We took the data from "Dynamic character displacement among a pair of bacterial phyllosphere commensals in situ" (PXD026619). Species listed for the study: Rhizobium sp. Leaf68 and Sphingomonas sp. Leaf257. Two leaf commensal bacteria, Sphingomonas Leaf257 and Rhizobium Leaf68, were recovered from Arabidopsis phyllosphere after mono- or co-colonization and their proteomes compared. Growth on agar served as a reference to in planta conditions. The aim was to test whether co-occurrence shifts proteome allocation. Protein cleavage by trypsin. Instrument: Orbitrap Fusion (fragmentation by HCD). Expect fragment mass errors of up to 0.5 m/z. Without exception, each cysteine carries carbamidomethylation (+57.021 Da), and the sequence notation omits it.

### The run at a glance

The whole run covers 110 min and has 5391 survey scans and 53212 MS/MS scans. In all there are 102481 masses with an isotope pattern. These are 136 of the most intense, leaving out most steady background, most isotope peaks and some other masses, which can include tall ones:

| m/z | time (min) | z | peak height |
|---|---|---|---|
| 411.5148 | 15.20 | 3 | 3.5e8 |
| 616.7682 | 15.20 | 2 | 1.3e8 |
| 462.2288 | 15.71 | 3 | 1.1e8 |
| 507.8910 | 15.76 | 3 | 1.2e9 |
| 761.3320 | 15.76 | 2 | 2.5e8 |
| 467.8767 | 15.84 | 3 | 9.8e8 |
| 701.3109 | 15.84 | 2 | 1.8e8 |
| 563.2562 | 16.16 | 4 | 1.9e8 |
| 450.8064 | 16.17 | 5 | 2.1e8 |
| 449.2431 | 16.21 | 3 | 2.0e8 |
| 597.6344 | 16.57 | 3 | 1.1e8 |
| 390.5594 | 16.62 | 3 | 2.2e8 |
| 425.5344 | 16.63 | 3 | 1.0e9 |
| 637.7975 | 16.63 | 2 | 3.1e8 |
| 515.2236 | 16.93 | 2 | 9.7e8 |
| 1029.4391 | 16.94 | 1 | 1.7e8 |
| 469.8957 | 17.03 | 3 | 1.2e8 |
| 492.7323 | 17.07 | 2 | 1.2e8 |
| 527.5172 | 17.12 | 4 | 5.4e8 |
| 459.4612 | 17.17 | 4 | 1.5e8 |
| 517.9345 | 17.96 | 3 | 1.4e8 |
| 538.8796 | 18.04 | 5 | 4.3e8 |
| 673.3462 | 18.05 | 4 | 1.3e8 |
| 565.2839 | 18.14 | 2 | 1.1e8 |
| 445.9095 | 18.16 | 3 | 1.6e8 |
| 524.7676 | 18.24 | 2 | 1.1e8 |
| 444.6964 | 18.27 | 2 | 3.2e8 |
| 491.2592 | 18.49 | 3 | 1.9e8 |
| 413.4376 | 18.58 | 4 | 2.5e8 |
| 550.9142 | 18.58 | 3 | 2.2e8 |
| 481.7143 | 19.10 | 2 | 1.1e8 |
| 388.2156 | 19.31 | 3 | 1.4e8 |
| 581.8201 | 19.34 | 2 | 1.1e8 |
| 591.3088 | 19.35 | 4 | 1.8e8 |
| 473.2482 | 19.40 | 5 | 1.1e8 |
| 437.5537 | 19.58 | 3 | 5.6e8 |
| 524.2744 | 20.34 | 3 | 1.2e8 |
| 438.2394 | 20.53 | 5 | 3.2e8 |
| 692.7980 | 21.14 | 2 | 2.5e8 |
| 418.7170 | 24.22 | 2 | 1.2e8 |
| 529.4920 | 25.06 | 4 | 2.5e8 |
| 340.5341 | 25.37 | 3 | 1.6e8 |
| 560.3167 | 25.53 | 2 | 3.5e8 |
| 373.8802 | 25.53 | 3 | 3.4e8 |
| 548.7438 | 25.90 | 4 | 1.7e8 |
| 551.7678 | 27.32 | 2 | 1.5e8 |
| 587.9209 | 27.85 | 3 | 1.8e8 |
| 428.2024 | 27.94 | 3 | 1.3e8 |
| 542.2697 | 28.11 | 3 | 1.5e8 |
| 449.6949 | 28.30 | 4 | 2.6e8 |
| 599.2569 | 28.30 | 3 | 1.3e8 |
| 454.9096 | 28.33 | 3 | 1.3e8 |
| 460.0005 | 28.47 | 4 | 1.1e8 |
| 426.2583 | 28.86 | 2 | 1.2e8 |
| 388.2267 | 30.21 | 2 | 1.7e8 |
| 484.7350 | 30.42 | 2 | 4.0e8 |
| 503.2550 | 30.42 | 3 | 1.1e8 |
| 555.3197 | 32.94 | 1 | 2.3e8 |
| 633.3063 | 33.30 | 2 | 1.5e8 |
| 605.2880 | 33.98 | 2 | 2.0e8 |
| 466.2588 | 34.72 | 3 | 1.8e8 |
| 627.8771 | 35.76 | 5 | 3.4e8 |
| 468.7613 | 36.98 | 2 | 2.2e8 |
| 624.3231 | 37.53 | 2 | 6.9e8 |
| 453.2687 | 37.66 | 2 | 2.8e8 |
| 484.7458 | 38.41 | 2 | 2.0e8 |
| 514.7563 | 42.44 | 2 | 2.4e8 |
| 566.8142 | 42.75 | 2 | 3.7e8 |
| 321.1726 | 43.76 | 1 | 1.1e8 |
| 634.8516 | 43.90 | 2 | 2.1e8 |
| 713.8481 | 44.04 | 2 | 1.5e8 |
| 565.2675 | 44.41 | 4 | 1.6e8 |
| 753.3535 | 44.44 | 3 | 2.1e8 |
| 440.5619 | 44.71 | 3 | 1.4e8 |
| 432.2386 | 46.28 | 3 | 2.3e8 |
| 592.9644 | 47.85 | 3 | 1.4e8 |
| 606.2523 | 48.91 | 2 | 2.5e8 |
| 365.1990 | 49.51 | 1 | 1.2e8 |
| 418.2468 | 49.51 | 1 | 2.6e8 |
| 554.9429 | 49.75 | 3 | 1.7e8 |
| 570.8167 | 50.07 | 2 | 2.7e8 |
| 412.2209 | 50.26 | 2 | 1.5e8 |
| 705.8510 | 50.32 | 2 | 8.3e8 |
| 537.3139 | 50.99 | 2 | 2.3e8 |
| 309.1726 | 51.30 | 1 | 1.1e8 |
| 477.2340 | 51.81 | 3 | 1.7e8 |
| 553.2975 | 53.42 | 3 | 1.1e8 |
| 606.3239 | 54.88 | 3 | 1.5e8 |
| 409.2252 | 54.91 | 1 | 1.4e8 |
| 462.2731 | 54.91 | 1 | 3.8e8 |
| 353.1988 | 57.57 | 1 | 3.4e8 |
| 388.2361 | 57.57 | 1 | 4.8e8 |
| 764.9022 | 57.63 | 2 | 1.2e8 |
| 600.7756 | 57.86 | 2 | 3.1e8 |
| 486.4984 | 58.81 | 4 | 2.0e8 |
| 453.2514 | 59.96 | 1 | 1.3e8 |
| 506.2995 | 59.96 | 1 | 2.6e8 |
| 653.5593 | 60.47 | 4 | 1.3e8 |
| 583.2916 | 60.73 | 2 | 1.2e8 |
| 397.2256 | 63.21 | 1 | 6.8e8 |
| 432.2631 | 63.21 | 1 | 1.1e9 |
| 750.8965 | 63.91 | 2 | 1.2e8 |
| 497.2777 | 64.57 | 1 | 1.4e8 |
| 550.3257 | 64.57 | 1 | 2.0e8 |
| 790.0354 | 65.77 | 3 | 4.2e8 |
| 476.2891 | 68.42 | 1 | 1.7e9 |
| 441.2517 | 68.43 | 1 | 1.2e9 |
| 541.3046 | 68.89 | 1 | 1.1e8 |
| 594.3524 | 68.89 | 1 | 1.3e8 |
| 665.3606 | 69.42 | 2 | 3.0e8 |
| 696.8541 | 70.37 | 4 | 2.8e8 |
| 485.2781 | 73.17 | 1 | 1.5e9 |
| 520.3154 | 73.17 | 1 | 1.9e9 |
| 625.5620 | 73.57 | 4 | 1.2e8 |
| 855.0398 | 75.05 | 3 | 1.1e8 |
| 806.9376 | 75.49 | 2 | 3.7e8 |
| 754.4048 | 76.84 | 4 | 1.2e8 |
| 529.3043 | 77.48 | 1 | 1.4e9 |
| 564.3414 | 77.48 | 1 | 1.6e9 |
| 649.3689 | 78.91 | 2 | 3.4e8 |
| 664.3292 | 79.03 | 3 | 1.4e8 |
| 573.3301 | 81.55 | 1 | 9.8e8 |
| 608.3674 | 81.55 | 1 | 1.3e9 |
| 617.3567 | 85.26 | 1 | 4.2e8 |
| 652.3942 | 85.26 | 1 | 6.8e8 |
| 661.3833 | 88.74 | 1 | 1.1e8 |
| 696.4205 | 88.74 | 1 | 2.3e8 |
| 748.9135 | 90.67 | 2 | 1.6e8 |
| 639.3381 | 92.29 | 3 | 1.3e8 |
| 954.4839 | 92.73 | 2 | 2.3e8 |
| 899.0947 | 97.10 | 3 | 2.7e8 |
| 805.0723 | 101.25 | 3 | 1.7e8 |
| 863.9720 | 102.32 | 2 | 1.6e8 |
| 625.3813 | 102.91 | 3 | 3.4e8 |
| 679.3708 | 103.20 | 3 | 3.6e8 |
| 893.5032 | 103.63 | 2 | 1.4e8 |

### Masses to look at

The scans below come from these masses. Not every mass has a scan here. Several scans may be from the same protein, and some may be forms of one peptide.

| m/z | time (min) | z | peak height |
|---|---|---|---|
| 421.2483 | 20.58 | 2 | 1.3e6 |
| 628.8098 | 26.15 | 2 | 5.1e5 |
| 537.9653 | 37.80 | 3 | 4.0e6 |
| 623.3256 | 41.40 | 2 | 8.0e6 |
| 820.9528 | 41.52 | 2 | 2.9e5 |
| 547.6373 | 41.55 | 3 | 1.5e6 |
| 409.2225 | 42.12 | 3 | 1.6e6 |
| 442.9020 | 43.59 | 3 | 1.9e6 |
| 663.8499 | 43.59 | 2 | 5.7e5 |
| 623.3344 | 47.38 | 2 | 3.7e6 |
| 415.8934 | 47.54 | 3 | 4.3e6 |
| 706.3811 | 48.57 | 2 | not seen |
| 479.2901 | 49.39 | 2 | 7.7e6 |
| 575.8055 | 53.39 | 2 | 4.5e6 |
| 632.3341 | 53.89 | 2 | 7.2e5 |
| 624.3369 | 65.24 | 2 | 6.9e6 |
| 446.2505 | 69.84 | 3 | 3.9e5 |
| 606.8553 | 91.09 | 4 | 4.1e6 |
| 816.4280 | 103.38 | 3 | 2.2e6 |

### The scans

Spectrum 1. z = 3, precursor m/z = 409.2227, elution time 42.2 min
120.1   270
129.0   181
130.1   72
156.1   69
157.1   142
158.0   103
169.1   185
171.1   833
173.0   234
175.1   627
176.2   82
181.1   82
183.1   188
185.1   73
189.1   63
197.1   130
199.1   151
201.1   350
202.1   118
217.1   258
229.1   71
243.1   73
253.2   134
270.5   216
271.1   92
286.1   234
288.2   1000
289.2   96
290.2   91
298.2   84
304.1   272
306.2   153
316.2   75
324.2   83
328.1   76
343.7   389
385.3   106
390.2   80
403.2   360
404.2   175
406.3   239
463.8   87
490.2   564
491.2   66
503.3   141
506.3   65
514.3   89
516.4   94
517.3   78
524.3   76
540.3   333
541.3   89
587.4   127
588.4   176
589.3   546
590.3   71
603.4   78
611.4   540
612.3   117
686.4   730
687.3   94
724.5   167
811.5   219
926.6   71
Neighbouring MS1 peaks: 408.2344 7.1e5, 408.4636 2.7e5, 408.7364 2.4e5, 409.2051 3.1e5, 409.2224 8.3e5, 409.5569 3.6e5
Proposed peptide: VVTDSLAHDLR
Chance of being right: 0.99
Other contenders: none in contention
Source protein: histidine kinase (HKX05_04325, A0A7Y7QVC3, Sphingomonas sanguinis)
Peak identities:
157.1,y1-H2O
171.1,a2
175.1,y1
199.1,b2
288.2,y2
306.2,y5(2+)
343.7,b7(2+)
403.2,y3
406.3,y7(2+)
463.8,y8(2+)
514.3,y9(2+)
540.3,y4
541.3,y4 M+1
611.4,y5
612.3,y5 M+1
686.4,b7
687.3,b7 M+1
724.5,y6
811.5,y7
926.6,y8

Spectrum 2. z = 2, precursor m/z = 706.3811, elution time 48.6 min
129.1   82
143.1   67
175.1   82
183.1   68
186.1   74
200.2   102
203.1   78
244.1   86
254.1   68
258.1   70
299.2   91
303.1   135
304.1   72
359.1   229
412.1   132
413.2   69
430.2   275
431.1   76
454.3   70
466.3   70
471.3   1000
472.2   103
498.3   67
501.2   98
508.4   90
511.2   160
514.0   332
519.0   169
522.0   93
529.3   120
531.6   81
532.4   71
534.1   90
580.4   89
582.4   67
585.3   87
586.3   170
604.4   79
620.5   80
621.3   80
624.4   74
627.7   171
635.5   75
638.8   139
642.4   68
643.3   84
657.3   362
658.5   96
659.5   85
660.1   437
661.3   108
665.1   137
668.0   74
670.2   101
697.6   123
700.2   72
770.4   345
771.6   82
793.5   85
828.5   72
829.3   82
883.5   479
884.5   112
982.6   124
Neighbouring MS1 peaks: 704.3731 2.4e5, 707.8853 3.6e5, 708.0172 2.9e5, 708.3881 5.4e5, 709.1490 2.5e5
Proposed peptide: TEQAVLIADPAQR
Chance of being right: 0.99
Other contenders: none in contention
Source protein: histidine kinase (HKX05_04325, A0A7Y7QVC3, Sphingomonas sanguinis)
Peak identities:
175.1,y1
203.1,a2
303.1,y2
359.1,b3
412.1,b4-H2O
430.2,b4
431.1,b4 M+1
454.3,y4-NH3
471.3,y4
472.2,y4 M+1
501.2,a5
511.2,b5-H2O
529.3,b5
582.4,y11-H2O(2+)
586.3,y5
624.4,b6-H2O
642.4,b6
657.3,y6
658.5,y6 M+1
697.6,p-H2O(2+)
770.4,y7
771.6,y7 M+1
883.5,y8
884.5,y8 M+1
982.6,y9

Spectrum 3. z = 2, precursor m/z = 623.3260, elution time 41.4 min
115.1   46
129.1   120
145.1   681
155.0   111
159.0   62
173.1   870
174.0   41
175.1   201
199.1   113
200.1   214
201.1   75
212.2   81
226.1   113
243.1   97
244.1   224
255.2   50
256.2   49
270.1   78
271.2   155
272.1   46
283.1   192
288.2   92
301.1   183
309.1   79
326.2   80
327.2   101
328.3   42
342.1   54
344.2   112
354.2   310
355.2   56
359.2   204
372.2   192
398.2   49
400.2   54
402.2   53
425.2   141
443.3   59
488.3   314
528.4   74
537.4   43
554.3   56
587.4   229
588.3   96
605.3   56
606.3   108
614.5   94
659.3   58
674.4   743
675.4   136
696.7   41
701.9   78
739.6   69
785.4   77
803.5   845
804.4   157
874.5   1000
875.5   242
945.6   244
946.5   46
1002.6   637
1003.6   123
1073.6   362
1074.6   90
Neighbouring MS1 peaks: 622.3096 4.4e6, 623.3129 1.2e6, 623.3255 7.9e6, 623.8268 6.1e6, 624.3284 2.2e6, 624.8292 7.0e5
Proposed peptide: TAAGAAESVEALR
Chance of being right: 0.99
Other contenders: none in contention
Source protein: Response regulator (N4G62_03840, A0ABU5LMJ0, Sphingomonas sanguinis)
Peak identities:
145.1,a2
155.0,b2-H2O
173.1,b2
175.1,y1
226.1,b3-H2O
244.1,b3
270.1,y2-H2O
271.2,y2-NH3
283.1,b4-H2O
288.2,y2
301.1,b4
342.1,y3-NH3
344.2,a5
354.2,b5-H2O
359.2,y3
372.2,b5
402.2,y7(2+)
425.2,b6-H2O
443.3,b6
488.3,y4
528.4,y11-H2O(2+)
537.4,y11(2+)
554.3,b7-H2O
587.4,y5
588.3,y5 M+1
614.5,p-H2O(2+)
659.3,b8
674.4,y6
675.4,y6 M+1
785.4,y7-H2O
803.5,y7
804.4,y7 M+1
874.5,y8
875.5,y8 M+1
945.6,y9
946.5,y9 M+1
1002.6,y10
1003.6,y10 M+1
1073.6,y11
1074.6,y11 M+1

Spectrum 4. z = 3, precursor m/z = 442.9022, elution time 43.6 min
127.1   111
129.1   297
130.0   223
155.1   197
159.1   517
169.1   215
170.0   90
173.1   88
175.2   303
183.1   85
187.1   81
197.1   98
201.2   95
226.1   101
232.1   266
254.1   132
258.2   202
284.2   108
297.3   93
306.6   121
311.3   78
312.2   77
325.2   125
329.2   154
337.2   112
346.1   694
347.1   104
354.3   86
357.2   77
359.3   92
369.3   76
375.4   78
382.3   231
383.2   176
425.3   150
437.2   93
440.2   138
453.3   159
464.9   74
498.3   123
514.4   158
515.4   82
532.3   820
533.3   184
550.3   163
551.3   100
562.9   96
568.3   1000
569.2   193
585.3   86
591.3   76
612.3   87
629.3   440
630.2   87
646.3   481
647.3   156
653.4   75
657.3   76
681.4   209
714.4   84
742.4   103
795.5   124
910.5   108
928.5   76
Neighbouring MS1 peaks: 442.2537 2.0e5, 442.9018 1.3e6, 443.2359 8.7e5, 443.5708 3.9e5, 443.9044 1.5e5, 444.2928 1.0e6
Proposed peptide: KGPVADINWNGR
Chance of being right: 0.99
Other contenders: none in contention
Source protein: Response regulator (N4G62_03840, A0ABU5LMJ0, Sphingomonas sanguinis)
Peak identities:
159.1,imm(W)
169.1,b2-NH3
175.2,y1
232.1,y2
329.2,y3-NH3
346.1,y3
382.3,b4
453.3,b5
532.3,y4
533.3,y4 M+1
550.3,b6-H2O
568.3,b6
569.2,b6 M+1
629.3,y5-NH3
630.2,y5-NH3 M+1
646.3,y5
647.3,y5 M+1
653.4,a7
681.4,b7
795.5,b8
928.5,y8-NH3

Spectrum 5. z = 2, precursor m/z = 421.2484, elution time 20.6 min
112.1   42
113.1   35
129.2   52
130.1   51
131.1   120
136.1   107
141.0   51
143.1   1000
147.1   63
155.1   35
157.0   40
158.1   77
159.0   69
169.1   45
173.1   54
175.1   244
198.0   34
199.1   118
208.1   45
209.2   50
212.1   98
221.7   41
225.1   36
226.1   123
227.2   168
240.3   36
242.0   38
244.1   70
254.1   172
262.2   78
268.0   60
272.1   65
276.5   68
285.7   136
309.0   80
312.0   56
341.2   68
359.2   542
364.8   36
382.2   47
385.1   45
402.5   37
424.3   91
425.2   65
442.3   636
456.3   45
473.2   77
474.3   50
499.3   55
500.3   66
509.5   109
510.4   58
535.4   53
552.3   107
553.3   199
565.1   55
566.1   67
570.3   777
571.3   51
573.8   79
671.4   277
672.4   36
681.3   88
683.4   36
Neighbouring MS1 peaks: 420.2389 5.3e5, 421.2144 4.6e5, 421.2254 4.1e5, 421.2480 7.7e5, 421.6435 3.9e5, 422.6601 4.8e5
Proposed peptide: ASIQAVPR
Chance of being right: 0.80
Other contenders: none in contention
Peak identities:
131.1,a2
141.0,b2-H2O
158.1,y1-NH3
175.1,y1
244.1,a3
254.1,b3-H2O or y2-H2O
285.7,y5(2+)
382.2,b4-H2O
442.3,y4
552.3,b6-H2O
553.3,b6-NH3 or y5-NH3
570.3,y5
571.3,y5 M+1
683.4,y6

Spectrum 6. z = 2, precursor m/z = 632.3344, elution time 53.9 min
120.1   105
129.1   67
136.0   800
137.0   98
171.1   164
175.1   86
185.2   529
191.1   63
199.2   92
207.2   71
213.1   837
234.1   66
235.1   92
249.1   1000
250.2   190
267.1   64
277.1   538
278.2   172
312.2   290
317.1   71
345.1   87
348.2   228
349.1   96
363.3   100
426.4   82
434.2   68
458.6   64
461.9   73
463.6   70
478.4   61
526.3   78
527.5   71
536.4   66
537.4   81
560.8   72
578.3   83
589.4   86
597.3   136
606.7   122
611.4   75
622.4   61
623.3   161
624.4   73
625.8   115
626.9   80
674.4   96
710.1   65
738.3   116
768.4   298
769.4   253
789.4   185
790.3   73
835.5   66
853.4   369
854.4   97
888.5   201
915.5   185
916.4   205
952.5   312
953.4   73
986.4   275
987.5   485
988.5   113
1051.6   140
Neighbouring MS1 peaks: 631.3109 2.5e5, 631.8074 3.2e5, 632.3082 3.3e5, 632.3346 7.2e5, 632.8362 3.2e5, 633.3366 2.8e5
Proposed peptide: VLVVDDSLTM(ox)R
Chance of being right: 0.99
Other contenders: none in contention
Source protein: Response regulator (N4G62_03840, A0ABU5LMJ0, Sphingomonas sanguinis)
Peak identities:
175.1,y1
185.2,a2
213.1,b2
312.2,b3 or y5(2+)
526.3,b5
536.4,y4
738.3,y6
835.5,y7-H2O
853.4,y7
854.4,y7 M+1
952.5,y8
953.4,y8 M+1
1051.6,y9

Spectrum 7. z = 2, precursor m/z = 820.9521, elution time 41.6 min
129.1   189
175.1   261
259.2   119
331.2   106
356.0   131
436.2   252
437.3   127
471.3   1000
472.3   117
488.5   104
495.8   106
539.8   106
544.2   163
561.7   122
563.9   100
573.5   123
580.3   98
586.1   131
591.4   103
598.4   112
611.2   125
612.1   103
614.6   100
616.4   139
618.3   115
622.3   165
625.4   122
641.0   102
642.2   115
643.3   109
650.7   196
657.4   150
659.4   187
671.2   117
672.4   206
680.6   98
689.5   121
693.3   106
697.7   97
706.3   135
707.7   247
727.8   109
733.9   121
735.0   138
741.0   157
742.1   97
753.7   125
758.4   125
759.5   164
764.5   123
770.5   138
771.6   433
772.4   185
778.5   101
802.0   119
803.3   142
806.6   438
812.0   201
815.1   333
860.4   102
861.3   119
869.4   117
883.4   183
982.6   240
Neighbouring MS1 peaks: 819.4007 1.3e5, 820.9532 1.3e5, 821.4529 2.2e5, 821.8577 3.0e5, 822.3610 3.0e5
Compared with scan 2, this peptide measures about 229.14 Da heavier. Recurring here: that scan's y1, y4, y6, y7, y8 and y9. Moved by the same mass: scan 2's b4 to 659.4 (b6 here), b5 to 758.4 (b7 here).
Proposed peptide: TKTEQAVLIADPAQR
Chance of being right: 0.99
Other contenders: none in contention
Source protein: histidine kinase (HKX05_04325, A0A7Y7QVC3, Sphingomonas sanguinis)
Peak identities:
175.1,y1
331.2,b3
471.3,y4
472.3,y4 M+1
591.4,y11(2+)
657.4,y6
659.4,b6
758.4,b7
770.5,y7
812.0,p-H2O(2+)
883.4,y8
982.6,y9

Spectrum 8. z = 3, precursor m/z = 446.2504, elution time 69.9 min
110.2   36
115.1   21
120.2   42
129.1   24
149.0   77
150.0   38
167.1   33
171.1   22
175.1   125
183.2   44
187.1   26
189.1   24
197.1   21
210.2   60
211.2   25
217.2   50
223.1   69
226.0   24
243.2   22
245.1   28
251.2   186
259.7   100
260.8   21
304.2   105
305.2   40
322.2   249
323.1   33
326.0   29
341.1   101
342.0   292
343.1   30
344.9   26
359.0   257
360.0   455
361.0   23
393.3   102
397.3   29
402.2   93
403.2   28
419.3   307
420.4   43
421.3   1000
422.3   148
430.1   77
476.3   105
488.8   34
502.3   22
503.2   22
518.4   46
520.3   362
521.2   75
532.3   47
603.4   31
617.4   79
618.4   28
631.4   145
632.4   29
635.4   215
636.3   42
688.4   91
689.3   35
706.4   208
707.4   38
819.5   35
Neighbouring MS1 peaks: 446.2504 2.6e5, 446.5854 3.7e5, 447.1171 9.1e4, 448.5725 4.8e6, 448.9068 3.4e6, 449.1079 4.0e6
Proposed peptide: HLAVPLADTPFR
Chance of being right: 0.99
Other contenders: none in contention
Source protein: histidine kinase (HKX05_04325, A0A7Y7QVC3, Sphingomonas sanguinis)
Peak identities:
120.2,imm(F)
175.1,y1
251.2,b2
259.7,b5(2+)
304.2,b3-H2O or y2-H2O
322.2,y2 or b3
393.3,a4
402.2,y3-NH3
403.2,y3-NH3 M+1
419.3,y3
420.4,y3 M+1
421.3,b4
422.3,b4 M+1
502.3,y4-H2O
518.4,b5
520.3,y4
521.2,y4 M+1
617.4,y5-H2O
631.4,b6
632.4,b6 M+1
635.4,y5
636.3,y5 M+1
688.4,y6-H2O
706.4,y6
707.4,y6 M+1
819.5,y7

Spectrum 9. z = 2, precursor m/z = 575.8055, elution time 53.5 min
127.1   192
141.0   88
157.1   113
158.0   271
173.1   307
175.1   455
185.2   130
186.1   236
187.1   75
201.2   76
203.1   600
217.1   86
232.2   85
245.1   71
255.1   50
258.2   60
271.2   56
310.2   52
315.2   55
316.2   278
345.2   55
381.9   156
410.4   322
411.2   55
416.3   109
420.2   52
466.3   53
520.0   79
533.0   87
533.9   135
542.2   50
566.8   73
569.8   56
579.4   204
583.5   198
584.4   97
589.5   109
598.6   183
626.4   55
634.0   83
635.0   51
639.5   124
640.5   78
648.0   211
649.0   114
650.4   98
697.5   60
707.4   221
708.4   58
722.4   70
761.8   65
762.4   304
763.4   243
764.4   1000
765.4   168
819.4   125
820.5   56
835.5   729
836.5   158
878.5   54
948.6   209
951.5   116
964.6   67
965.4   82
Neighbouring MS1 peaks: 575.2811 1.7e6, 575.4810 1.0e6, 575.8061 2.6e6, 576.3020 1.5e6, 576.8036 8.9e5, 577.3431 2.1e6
Proposed peptide: AMLAGGAYAIGR
Chance of being right: 0.99
Other contenders: none in contention
Source protein: Response regulator (N4G62_03840, A0ABU5LMJ0, Sphingomonas sanguinis)
Peak identities:
157.1,y1-H2O
175.1,y1 or a2
185.2,b2-H2O
203.1,b2
232.2,y2
316.2,b3
345.2,y3
416.3,y4
566.8,p-H2O(2+)
579.4,y5
650.4,y6
707.4,y7
708.4,y7 M+1
764.4,y8
765.4,y8 M+1
835.5,y9
836.5,y9 M+1
948.6,y10

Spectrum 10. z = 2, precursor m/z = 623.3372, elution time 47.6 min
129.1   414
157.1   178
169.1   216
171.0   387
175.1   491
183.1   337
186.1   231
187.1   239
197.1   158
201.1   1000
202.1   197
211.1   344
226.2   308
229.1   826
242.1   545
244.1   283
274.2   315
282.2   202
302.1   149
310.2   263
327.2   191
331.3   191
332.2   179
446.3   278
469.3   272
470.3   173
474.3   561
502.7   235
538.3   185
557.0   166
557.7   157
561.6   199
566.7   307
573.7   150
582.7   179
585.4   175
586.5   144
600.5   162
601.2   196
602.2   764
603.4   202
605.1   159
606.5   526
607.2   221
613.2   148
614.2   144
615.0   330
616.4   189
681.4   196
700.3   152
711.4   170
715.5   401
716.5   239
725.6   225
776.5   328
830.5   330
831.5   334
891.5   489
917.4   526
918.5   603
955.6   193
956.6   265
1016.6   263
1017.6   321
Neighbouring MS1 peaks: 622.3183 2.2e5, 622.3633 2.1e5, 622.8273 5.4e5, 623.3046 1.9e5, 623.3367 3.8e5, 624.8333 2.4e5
Proposed peptide: LGAIDCFPKPK
Chance of being right: 0.99
Other contenders: none in contention
Source protein: Response regulator (N4G62_03840, A0ABU5LMJ0, Sphingomonas sanguinis)
Peak identities:
129.1,y1-H2O
171.0,b2
226.2,y2-H2O
242.1,b3
244.1,y2
327.2,a4
446.3,y7(2+)
469.3,y4
502.7,y8(2+)
538.3,y9(2+)
566.7,y10(2+)
616.4,y5
776.5,y6
891.5,y7

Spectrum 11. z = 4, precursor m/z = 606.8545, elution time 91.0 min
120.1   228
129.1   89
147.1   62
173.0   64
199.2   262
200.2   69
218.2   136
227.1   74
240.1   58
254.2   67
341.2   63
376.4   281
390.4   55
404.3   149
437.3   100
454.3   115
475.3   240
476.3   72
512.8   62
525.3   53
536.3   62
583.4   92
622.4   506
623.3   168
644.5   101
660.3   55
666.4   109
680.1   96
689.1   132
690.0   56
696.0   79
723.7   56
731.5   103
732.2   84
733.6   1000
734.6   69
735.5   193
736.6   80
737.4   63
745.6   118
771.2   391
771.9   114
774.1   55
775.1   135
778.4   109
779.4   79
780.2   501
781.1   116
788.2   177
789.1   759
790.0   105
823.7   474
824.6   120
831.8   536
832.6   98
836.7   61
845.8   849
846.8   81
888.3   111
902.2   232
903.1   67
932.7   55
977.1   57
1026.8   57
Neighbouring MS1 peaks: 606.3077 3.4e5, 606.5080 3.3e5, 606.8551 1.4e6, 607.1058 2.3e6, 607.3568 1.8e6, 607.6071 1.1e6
Proposed peptide: LLAREPVAGERPSISLLFASVAK
Chance of being right: 0.99
Other contenders: none in contention
Source protein: Response regulator (N4G62_03840, A0ABU5LMJ0, Sphingomonas sanguinis)
Peak identities:
120.1,imm(F)
129.1,y1-H2O
147.1,y1
199.2,a2
218.2,y2
227.1,b2
390.4,b7(2+)
404.3,y4
437.3,b4-NH3
454.3,b4 or b9(2+)
475.3,y5
476.3,y5 M+1
583.4,b5
622.4,y6
623.3,y6 M+1
680.1,b13-H2O(2+)
689.1,b13(2+)
733.6,y21(3+)
735.5,y7
736.6,y7 M+1
745.6,b14(2+)
771.2,y22(3+)
780.2,b15-H2O(2+)
788.2,y15(2+)
789.1,b15(2+)
823.7,y16(2+)
845.8,b16(2+)
902.2,b17(2+)
977.1,y19-H2O(2+)

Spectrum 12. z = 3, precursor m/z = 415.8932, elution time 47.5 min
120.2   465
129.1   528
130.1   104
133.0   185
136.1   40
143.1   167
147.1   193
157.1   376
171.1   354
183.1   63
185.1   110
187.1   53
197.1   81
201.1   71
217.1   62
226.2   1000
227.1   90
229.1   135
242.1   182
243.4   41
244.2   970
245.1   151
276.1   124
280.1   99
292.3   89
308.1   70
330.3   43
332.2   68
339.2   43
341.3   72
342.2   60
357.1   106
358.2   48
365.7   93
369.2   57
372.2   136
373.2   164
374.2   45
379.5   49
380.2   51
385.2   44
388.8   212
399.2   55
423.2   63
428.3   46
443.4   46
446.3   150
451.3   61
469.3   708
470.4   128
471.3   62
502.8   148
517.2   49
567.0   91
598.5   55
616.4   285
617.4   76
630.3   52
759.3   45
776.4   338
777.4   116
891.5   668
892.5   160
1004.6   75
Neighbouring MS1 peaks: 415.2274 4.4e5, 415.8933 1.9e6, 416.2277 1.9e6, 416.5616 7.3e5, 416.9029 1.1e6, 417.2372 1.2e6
The same neutral mass as scan 10, in a different charge state and at about the same time. Recurring here: that scan's y2, y4, y5, y6, y7, y7(2+), y8(2+) and y10(2+).
Proposed peptide: LGAIDCFPKPK
Chance of being right: 0.99
Other contenders: none in contention
Source protein: Response regulator (N4G62_03840, A0ABU5LMJ0, Sphingomonas sanguinis)
Peak identities:
120.2,imm(F)
129.1,y1-H2O
143.1,a2
147.1,y1
171.1,b2
226.2,y2-H2O
242.1,b3
244.2,y2
372.2,y3
388.8,y6(2+)
446.3,y7(2+)
451.3,y4-H2O
469.3,y4
470.4,y4 M+1
502.8,y8(2+)
567.0,y10(2+)
616.4,y5
617.4,y5 M+1
630.3,b6
776.4,y6
891.5,y7
892.5,y7 M+1
1004.6,y8

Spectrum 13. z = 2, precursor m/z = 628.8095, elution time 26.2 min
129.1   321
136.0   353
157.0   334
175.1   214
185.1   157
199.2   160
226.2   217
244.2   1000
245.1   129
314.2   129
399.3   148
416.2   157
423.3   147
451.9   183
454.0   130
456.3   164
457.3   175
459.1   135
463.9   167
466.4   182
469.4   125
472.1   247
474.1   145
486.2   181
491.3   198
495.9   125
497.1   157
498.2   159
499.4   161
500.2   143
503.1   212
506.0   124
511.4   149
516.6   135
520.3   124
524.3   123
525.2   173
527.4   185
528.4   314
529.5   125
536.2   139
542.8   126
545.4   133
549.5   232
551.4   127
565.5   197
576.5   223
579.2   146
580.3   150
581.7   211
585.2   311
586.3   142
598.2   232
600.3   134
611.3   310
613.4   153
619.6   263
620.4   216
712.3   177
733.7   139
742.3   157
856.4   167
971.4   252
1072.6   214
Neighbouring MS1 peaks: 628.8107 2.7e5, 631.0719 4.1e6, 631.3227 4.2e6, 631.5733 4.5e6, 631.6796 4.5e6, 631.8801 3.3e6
Proposed peptide: SPTDNDVGAGVPK
Chance of being right: 0.98
Other contenders: none in contention
Source protein: Beta-galactosidase (N4G62_02115, A0ABU5LM54, Sphingomonas sanguinis)
Peak identities:
129.1,y1-H2O
157.0,a2
185.1,b2
226.2,y2-H2O
244.2,y2
314.2,y7(2+)
486.2,y10(2+)
497.1,b5-H2O
498.2,b5-NH3
528.4,y6
529.5,y6 M+1
585.2,y12(2+)
712.3,b7-NH3
742.3,y8
856.4,y9
971.4,y10
1072.6,y11

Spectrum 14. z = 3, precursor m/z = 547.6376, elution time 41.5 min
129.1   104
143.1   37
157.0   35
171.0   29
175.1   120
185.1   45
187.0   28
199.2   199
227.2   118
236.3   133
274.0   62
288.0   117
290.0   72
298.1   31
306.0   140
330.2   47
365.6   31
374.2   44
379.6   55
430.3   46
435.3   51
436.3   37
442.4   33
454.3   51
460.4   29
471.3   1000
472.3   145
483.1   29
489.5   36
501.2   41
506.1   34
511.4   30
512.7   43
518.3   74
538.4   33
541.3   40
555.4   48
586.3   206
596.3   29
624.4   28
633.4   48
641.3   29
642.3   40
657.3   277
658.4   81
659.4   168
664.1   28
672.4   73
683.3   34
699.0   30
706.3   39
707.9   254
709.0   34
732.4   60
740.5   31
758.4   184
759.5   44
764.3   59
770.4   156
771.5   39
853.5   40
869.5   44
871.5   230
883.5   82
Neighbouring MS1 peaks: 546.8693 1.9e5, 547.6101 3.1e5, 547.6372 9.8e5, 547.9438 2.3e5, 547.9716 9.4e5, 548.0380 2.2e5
The same neutral mass as scan 7, at another charge and at about the same time. Recurring here: scan 7's b6, b7, y1, y4, y6, y7 and y8.
Proposed peptide: TKTEQAVLIADPAQR
Chance of being right: 0.99
Other contenders: none in contention
Source protein: histidine kinase (HKX05_04325, A0A7Y7QVC3, Sphingomonas sanguinis)
Peak identities:
175.1,y1
236.3,y4(2+)
374.2,y3
454.3,y4-NH3
460.4,b4
471.3,y4
472.3,y4 M+1
586.3,y5
641.3,b6-H2O
657.3,y6
658.4,y6 M+1
659.4,b6
758.4,b7
759.5,b7 M+1
770.4,y7
771.5,y7 M+1
853.5,b8-H2O
871.5,b8
883.5,y8

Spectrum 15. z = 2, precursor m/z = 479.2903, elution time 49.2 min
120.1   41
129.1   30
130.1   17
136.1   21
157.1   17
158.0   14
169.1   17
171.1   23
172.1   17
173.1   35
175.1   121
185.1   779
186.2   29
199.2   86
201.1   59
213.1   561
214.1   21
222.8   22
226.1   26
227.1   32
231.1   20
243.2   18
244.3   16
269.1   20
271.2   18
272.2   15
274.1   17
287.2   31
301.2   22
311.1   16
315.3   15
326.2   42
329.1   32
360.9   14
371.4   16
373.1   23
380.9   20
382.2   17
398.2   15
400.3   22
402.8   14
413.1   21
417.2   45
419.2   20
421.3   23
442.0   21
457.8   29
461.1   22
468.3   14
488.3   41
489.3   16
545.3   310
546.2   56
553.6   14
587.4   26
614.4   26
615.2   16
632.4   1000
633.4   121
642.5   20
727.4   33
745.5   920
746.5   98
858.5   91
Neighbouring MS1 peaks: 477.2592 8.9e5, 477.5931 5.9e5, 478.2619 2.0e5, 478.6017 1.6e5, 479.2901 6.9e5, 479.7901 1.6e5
Proposed peptide: VLISGALER
Chance of being right: 0.99
Other contenders: none in contention
Source protein: Response regulator (N4G62_03840, A0ABU5LMJ0, Sphingomonas sanguinis)
Peak identities:
175.1,y1
185.1,a2
213.1,b2
287.2,y2-NH3
326.2,b3
400.3,y3-NH3
413.1,b4
417.2,y3
488.3,y4
489.3,y4 M+1
545.3,y5
546.2,y5 M+1
632.4,y6
633.4,y6 M+1
727.4,y7-H2O
745.5,y7
746.5,y7 M+1
858.5,y8

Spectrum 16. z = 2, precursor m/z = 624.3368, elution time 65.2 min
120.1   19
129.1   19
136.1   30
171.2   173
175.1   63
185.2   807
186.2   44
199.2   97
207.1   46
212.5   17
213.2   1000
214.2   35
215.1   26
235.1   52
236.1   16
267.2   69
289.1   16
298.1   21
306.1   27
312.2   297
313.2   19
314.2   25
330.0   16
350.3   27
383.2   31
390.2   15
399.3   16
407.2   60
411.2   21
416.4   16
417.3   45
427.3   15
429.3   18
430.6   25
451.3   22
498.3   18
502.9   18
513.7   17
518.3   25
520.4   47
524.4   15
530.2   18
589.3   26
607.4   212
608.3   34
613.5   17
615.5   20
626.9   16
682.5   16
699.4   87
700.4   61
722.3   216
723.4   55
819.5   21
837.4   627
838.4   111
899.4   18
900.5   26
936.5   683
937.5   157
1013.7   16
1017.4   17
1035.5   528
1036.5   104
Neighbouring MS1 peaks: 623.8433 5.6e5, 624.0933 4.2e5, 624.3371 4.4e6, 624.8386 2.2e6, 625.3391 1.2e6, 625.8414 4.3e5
Relative to scan 6, this peptide measures about 16.00 Da lighter. The peaks in common include scan 6's b2 and y1. Shifted by that mass: scan 6's y4 to 520.4, y6 to 722.3, y7 to 837.4, y8 to 936.5, y9 to 1035.5.
Proposed peptide: VLVVDDSLTMR
Chance of being right: 0.99
Other contenders: none in contention
Source protein: Response regulator (N4G62_03840, A0ABU5LMJ0, Sphingomonas sanguinis)
Peak identities:
175.1,y1
185.2,a2
213.2,b2
306.1,y2
312.2,b3
383.2,a4
407.2,y3
411.2,b4
518.3,y9(2+)
520.4,y4
589.3,y5-H2O
607.4,y5
608.3,y5 M+1
615.5,p-H2O(2+)
722.3,y6
723.4,y6 M+1
819.5,y7-H2O
837.4,y7
838.4,y7 M+1
936.5,y8
937.5,y8 M+1
1035.5,y9
1036.5,y9 M+1

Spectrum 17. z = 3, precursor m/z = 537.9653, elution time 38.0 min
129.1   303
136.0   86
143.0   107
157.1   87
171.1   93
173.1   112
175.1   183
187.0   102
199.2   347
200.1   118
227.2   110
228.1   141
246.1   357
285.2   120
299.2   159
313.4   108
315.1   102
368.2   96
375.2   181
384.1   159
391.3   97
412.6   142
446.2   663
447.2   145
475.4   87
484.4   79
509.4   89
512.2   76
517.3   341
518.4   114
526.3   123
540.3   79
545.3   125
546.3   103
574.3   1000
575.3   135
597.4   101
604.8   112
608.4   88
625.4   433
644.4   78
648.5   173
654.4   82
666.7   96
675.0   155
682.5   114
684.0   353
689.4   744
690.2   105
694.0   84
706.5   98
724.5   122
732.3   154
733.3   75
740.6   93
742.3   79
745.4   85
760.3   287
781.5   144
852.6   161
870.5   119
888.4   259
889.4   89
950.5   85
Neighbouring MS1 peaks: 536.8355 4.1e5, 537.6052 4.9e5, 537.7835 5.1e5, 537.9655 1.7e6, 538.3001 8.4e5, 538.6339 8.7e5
Proposed peptide: IKGVQVVGAADGAAEAR
Chance of being right: 0.99
Other contenders: none in contention
Source protein: Response regulator (N4G62_03840, A0ABU5LMJ0, Sphingomonas sanguinis)
Peak identities:
157.1,y1-H2O
175.1,y1
228.1,y2-H2O
246.1,y2
299.2,b3
313.4,b6(2+)
375.2,y3
391.3,b8(2+)
446.2,y4
447.2,y4 M+1
517.3,y5
518.4,y5 M+1
526.3,b5
574.3,y6
575.3,y6 M+1
597.4,a6
625.4,b6
675.0,b15-H2O(2+)
684.0,b15(2+)
689.4,y7
690.2,y7 M+1
724.5,b7
742.3,y8-H2O
760.3,y8
781.5,b8
852.6,b9
888.4,y10
889.4,y10 M+1

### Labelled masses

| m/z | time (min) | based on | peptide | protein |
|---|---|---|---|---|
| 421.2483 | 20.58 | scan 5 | ASIQAVPR (uncertain) | - |
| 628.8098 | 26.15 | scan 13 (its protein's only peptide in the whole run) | SPTDNDVGAGVPK | Beta-galactosidase (A0ABU5LM54) (rests on one peptide) |
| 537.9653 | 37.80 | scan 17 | IKGVQVVGAADGAAEAR | Response regulator (A0ABU5LMJ0) |
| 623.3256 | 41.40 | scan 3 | TAAGAAESVEALR | Response regulator (A0ABU5LMJ0) |
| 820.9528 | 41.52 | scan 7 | TKTEQAVLIADPAQR | histidine kinase (A0A7Y7QVC3) |
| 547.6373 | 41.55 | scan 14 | TKTEQAVLIADPAQR | histidine kinase (A0A7Y7QVC3) |
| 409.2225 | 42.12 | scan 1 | VVTDSLAHDLR | histidine kinase (A0A7Y7QVC3) |
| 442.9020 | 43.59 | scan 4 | KGPVADINWNGR | Response regulator (A0ABU5LMJ0) |
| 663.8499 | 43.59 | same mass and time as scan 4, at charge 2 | KGPVADINWNGR | Response regulator (A0ABU5LMJ0) |
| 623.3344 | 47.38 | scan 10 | LGAIDCFPKPK | Response regulator (A0ABU5LMJ0) |
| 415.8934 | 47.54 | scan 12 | LGAIDCFPKPK | Response regulator (A0ABU5LMJ0) |
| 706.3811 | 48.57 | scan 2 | TEQAVLIADPAQR | histidine kinase (A0A7Y7QVC3) |
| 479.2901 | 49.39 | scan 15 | VLISGALER | Response regulator (A0ABU5LMJ0) |
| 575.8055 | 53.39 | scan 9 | AMLAGGAYAIGR | Response regulator (A0ABU5LMJ0) |
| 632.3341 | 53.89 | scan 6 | VLVVDDSLTM(ox)R | Response regulator (A0ABU5LMJ0) |
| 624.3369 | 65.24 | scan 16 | VLVVDDSLTMR | Response regulator (A0ABU5LMJ0) |
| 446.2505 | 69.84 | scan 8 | HLAVPLADTPFR | histidine kinase (A0A7Y7QVC3) |
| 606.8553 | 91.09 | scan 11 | LLAREPVAGERPSISLLFASVAK | Response regulator (A0ABU5LMJ0) |
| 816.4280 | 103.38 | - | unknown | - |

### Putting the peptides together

- Scans 1, 2, 7, 8 and 14: 4 peptides of histidine kinase (HKX05_04325, A0A7Y7QVC3, Sphingomonas sanguinis). These scans cover residues 99-110, 238-248 and 256-270 of its 451 residues.
- Scans 3, 4, 6, 9, 10, 11, 12, 15, 16 and 17: 8 peptides of Response regulator (N4G62_03840, A0ABU5LMJ0, Sphingomonas sanguinis). These scans cover residues 6-42, 86-109, 145-156, 246-268 and 292-303 of its 334 residues.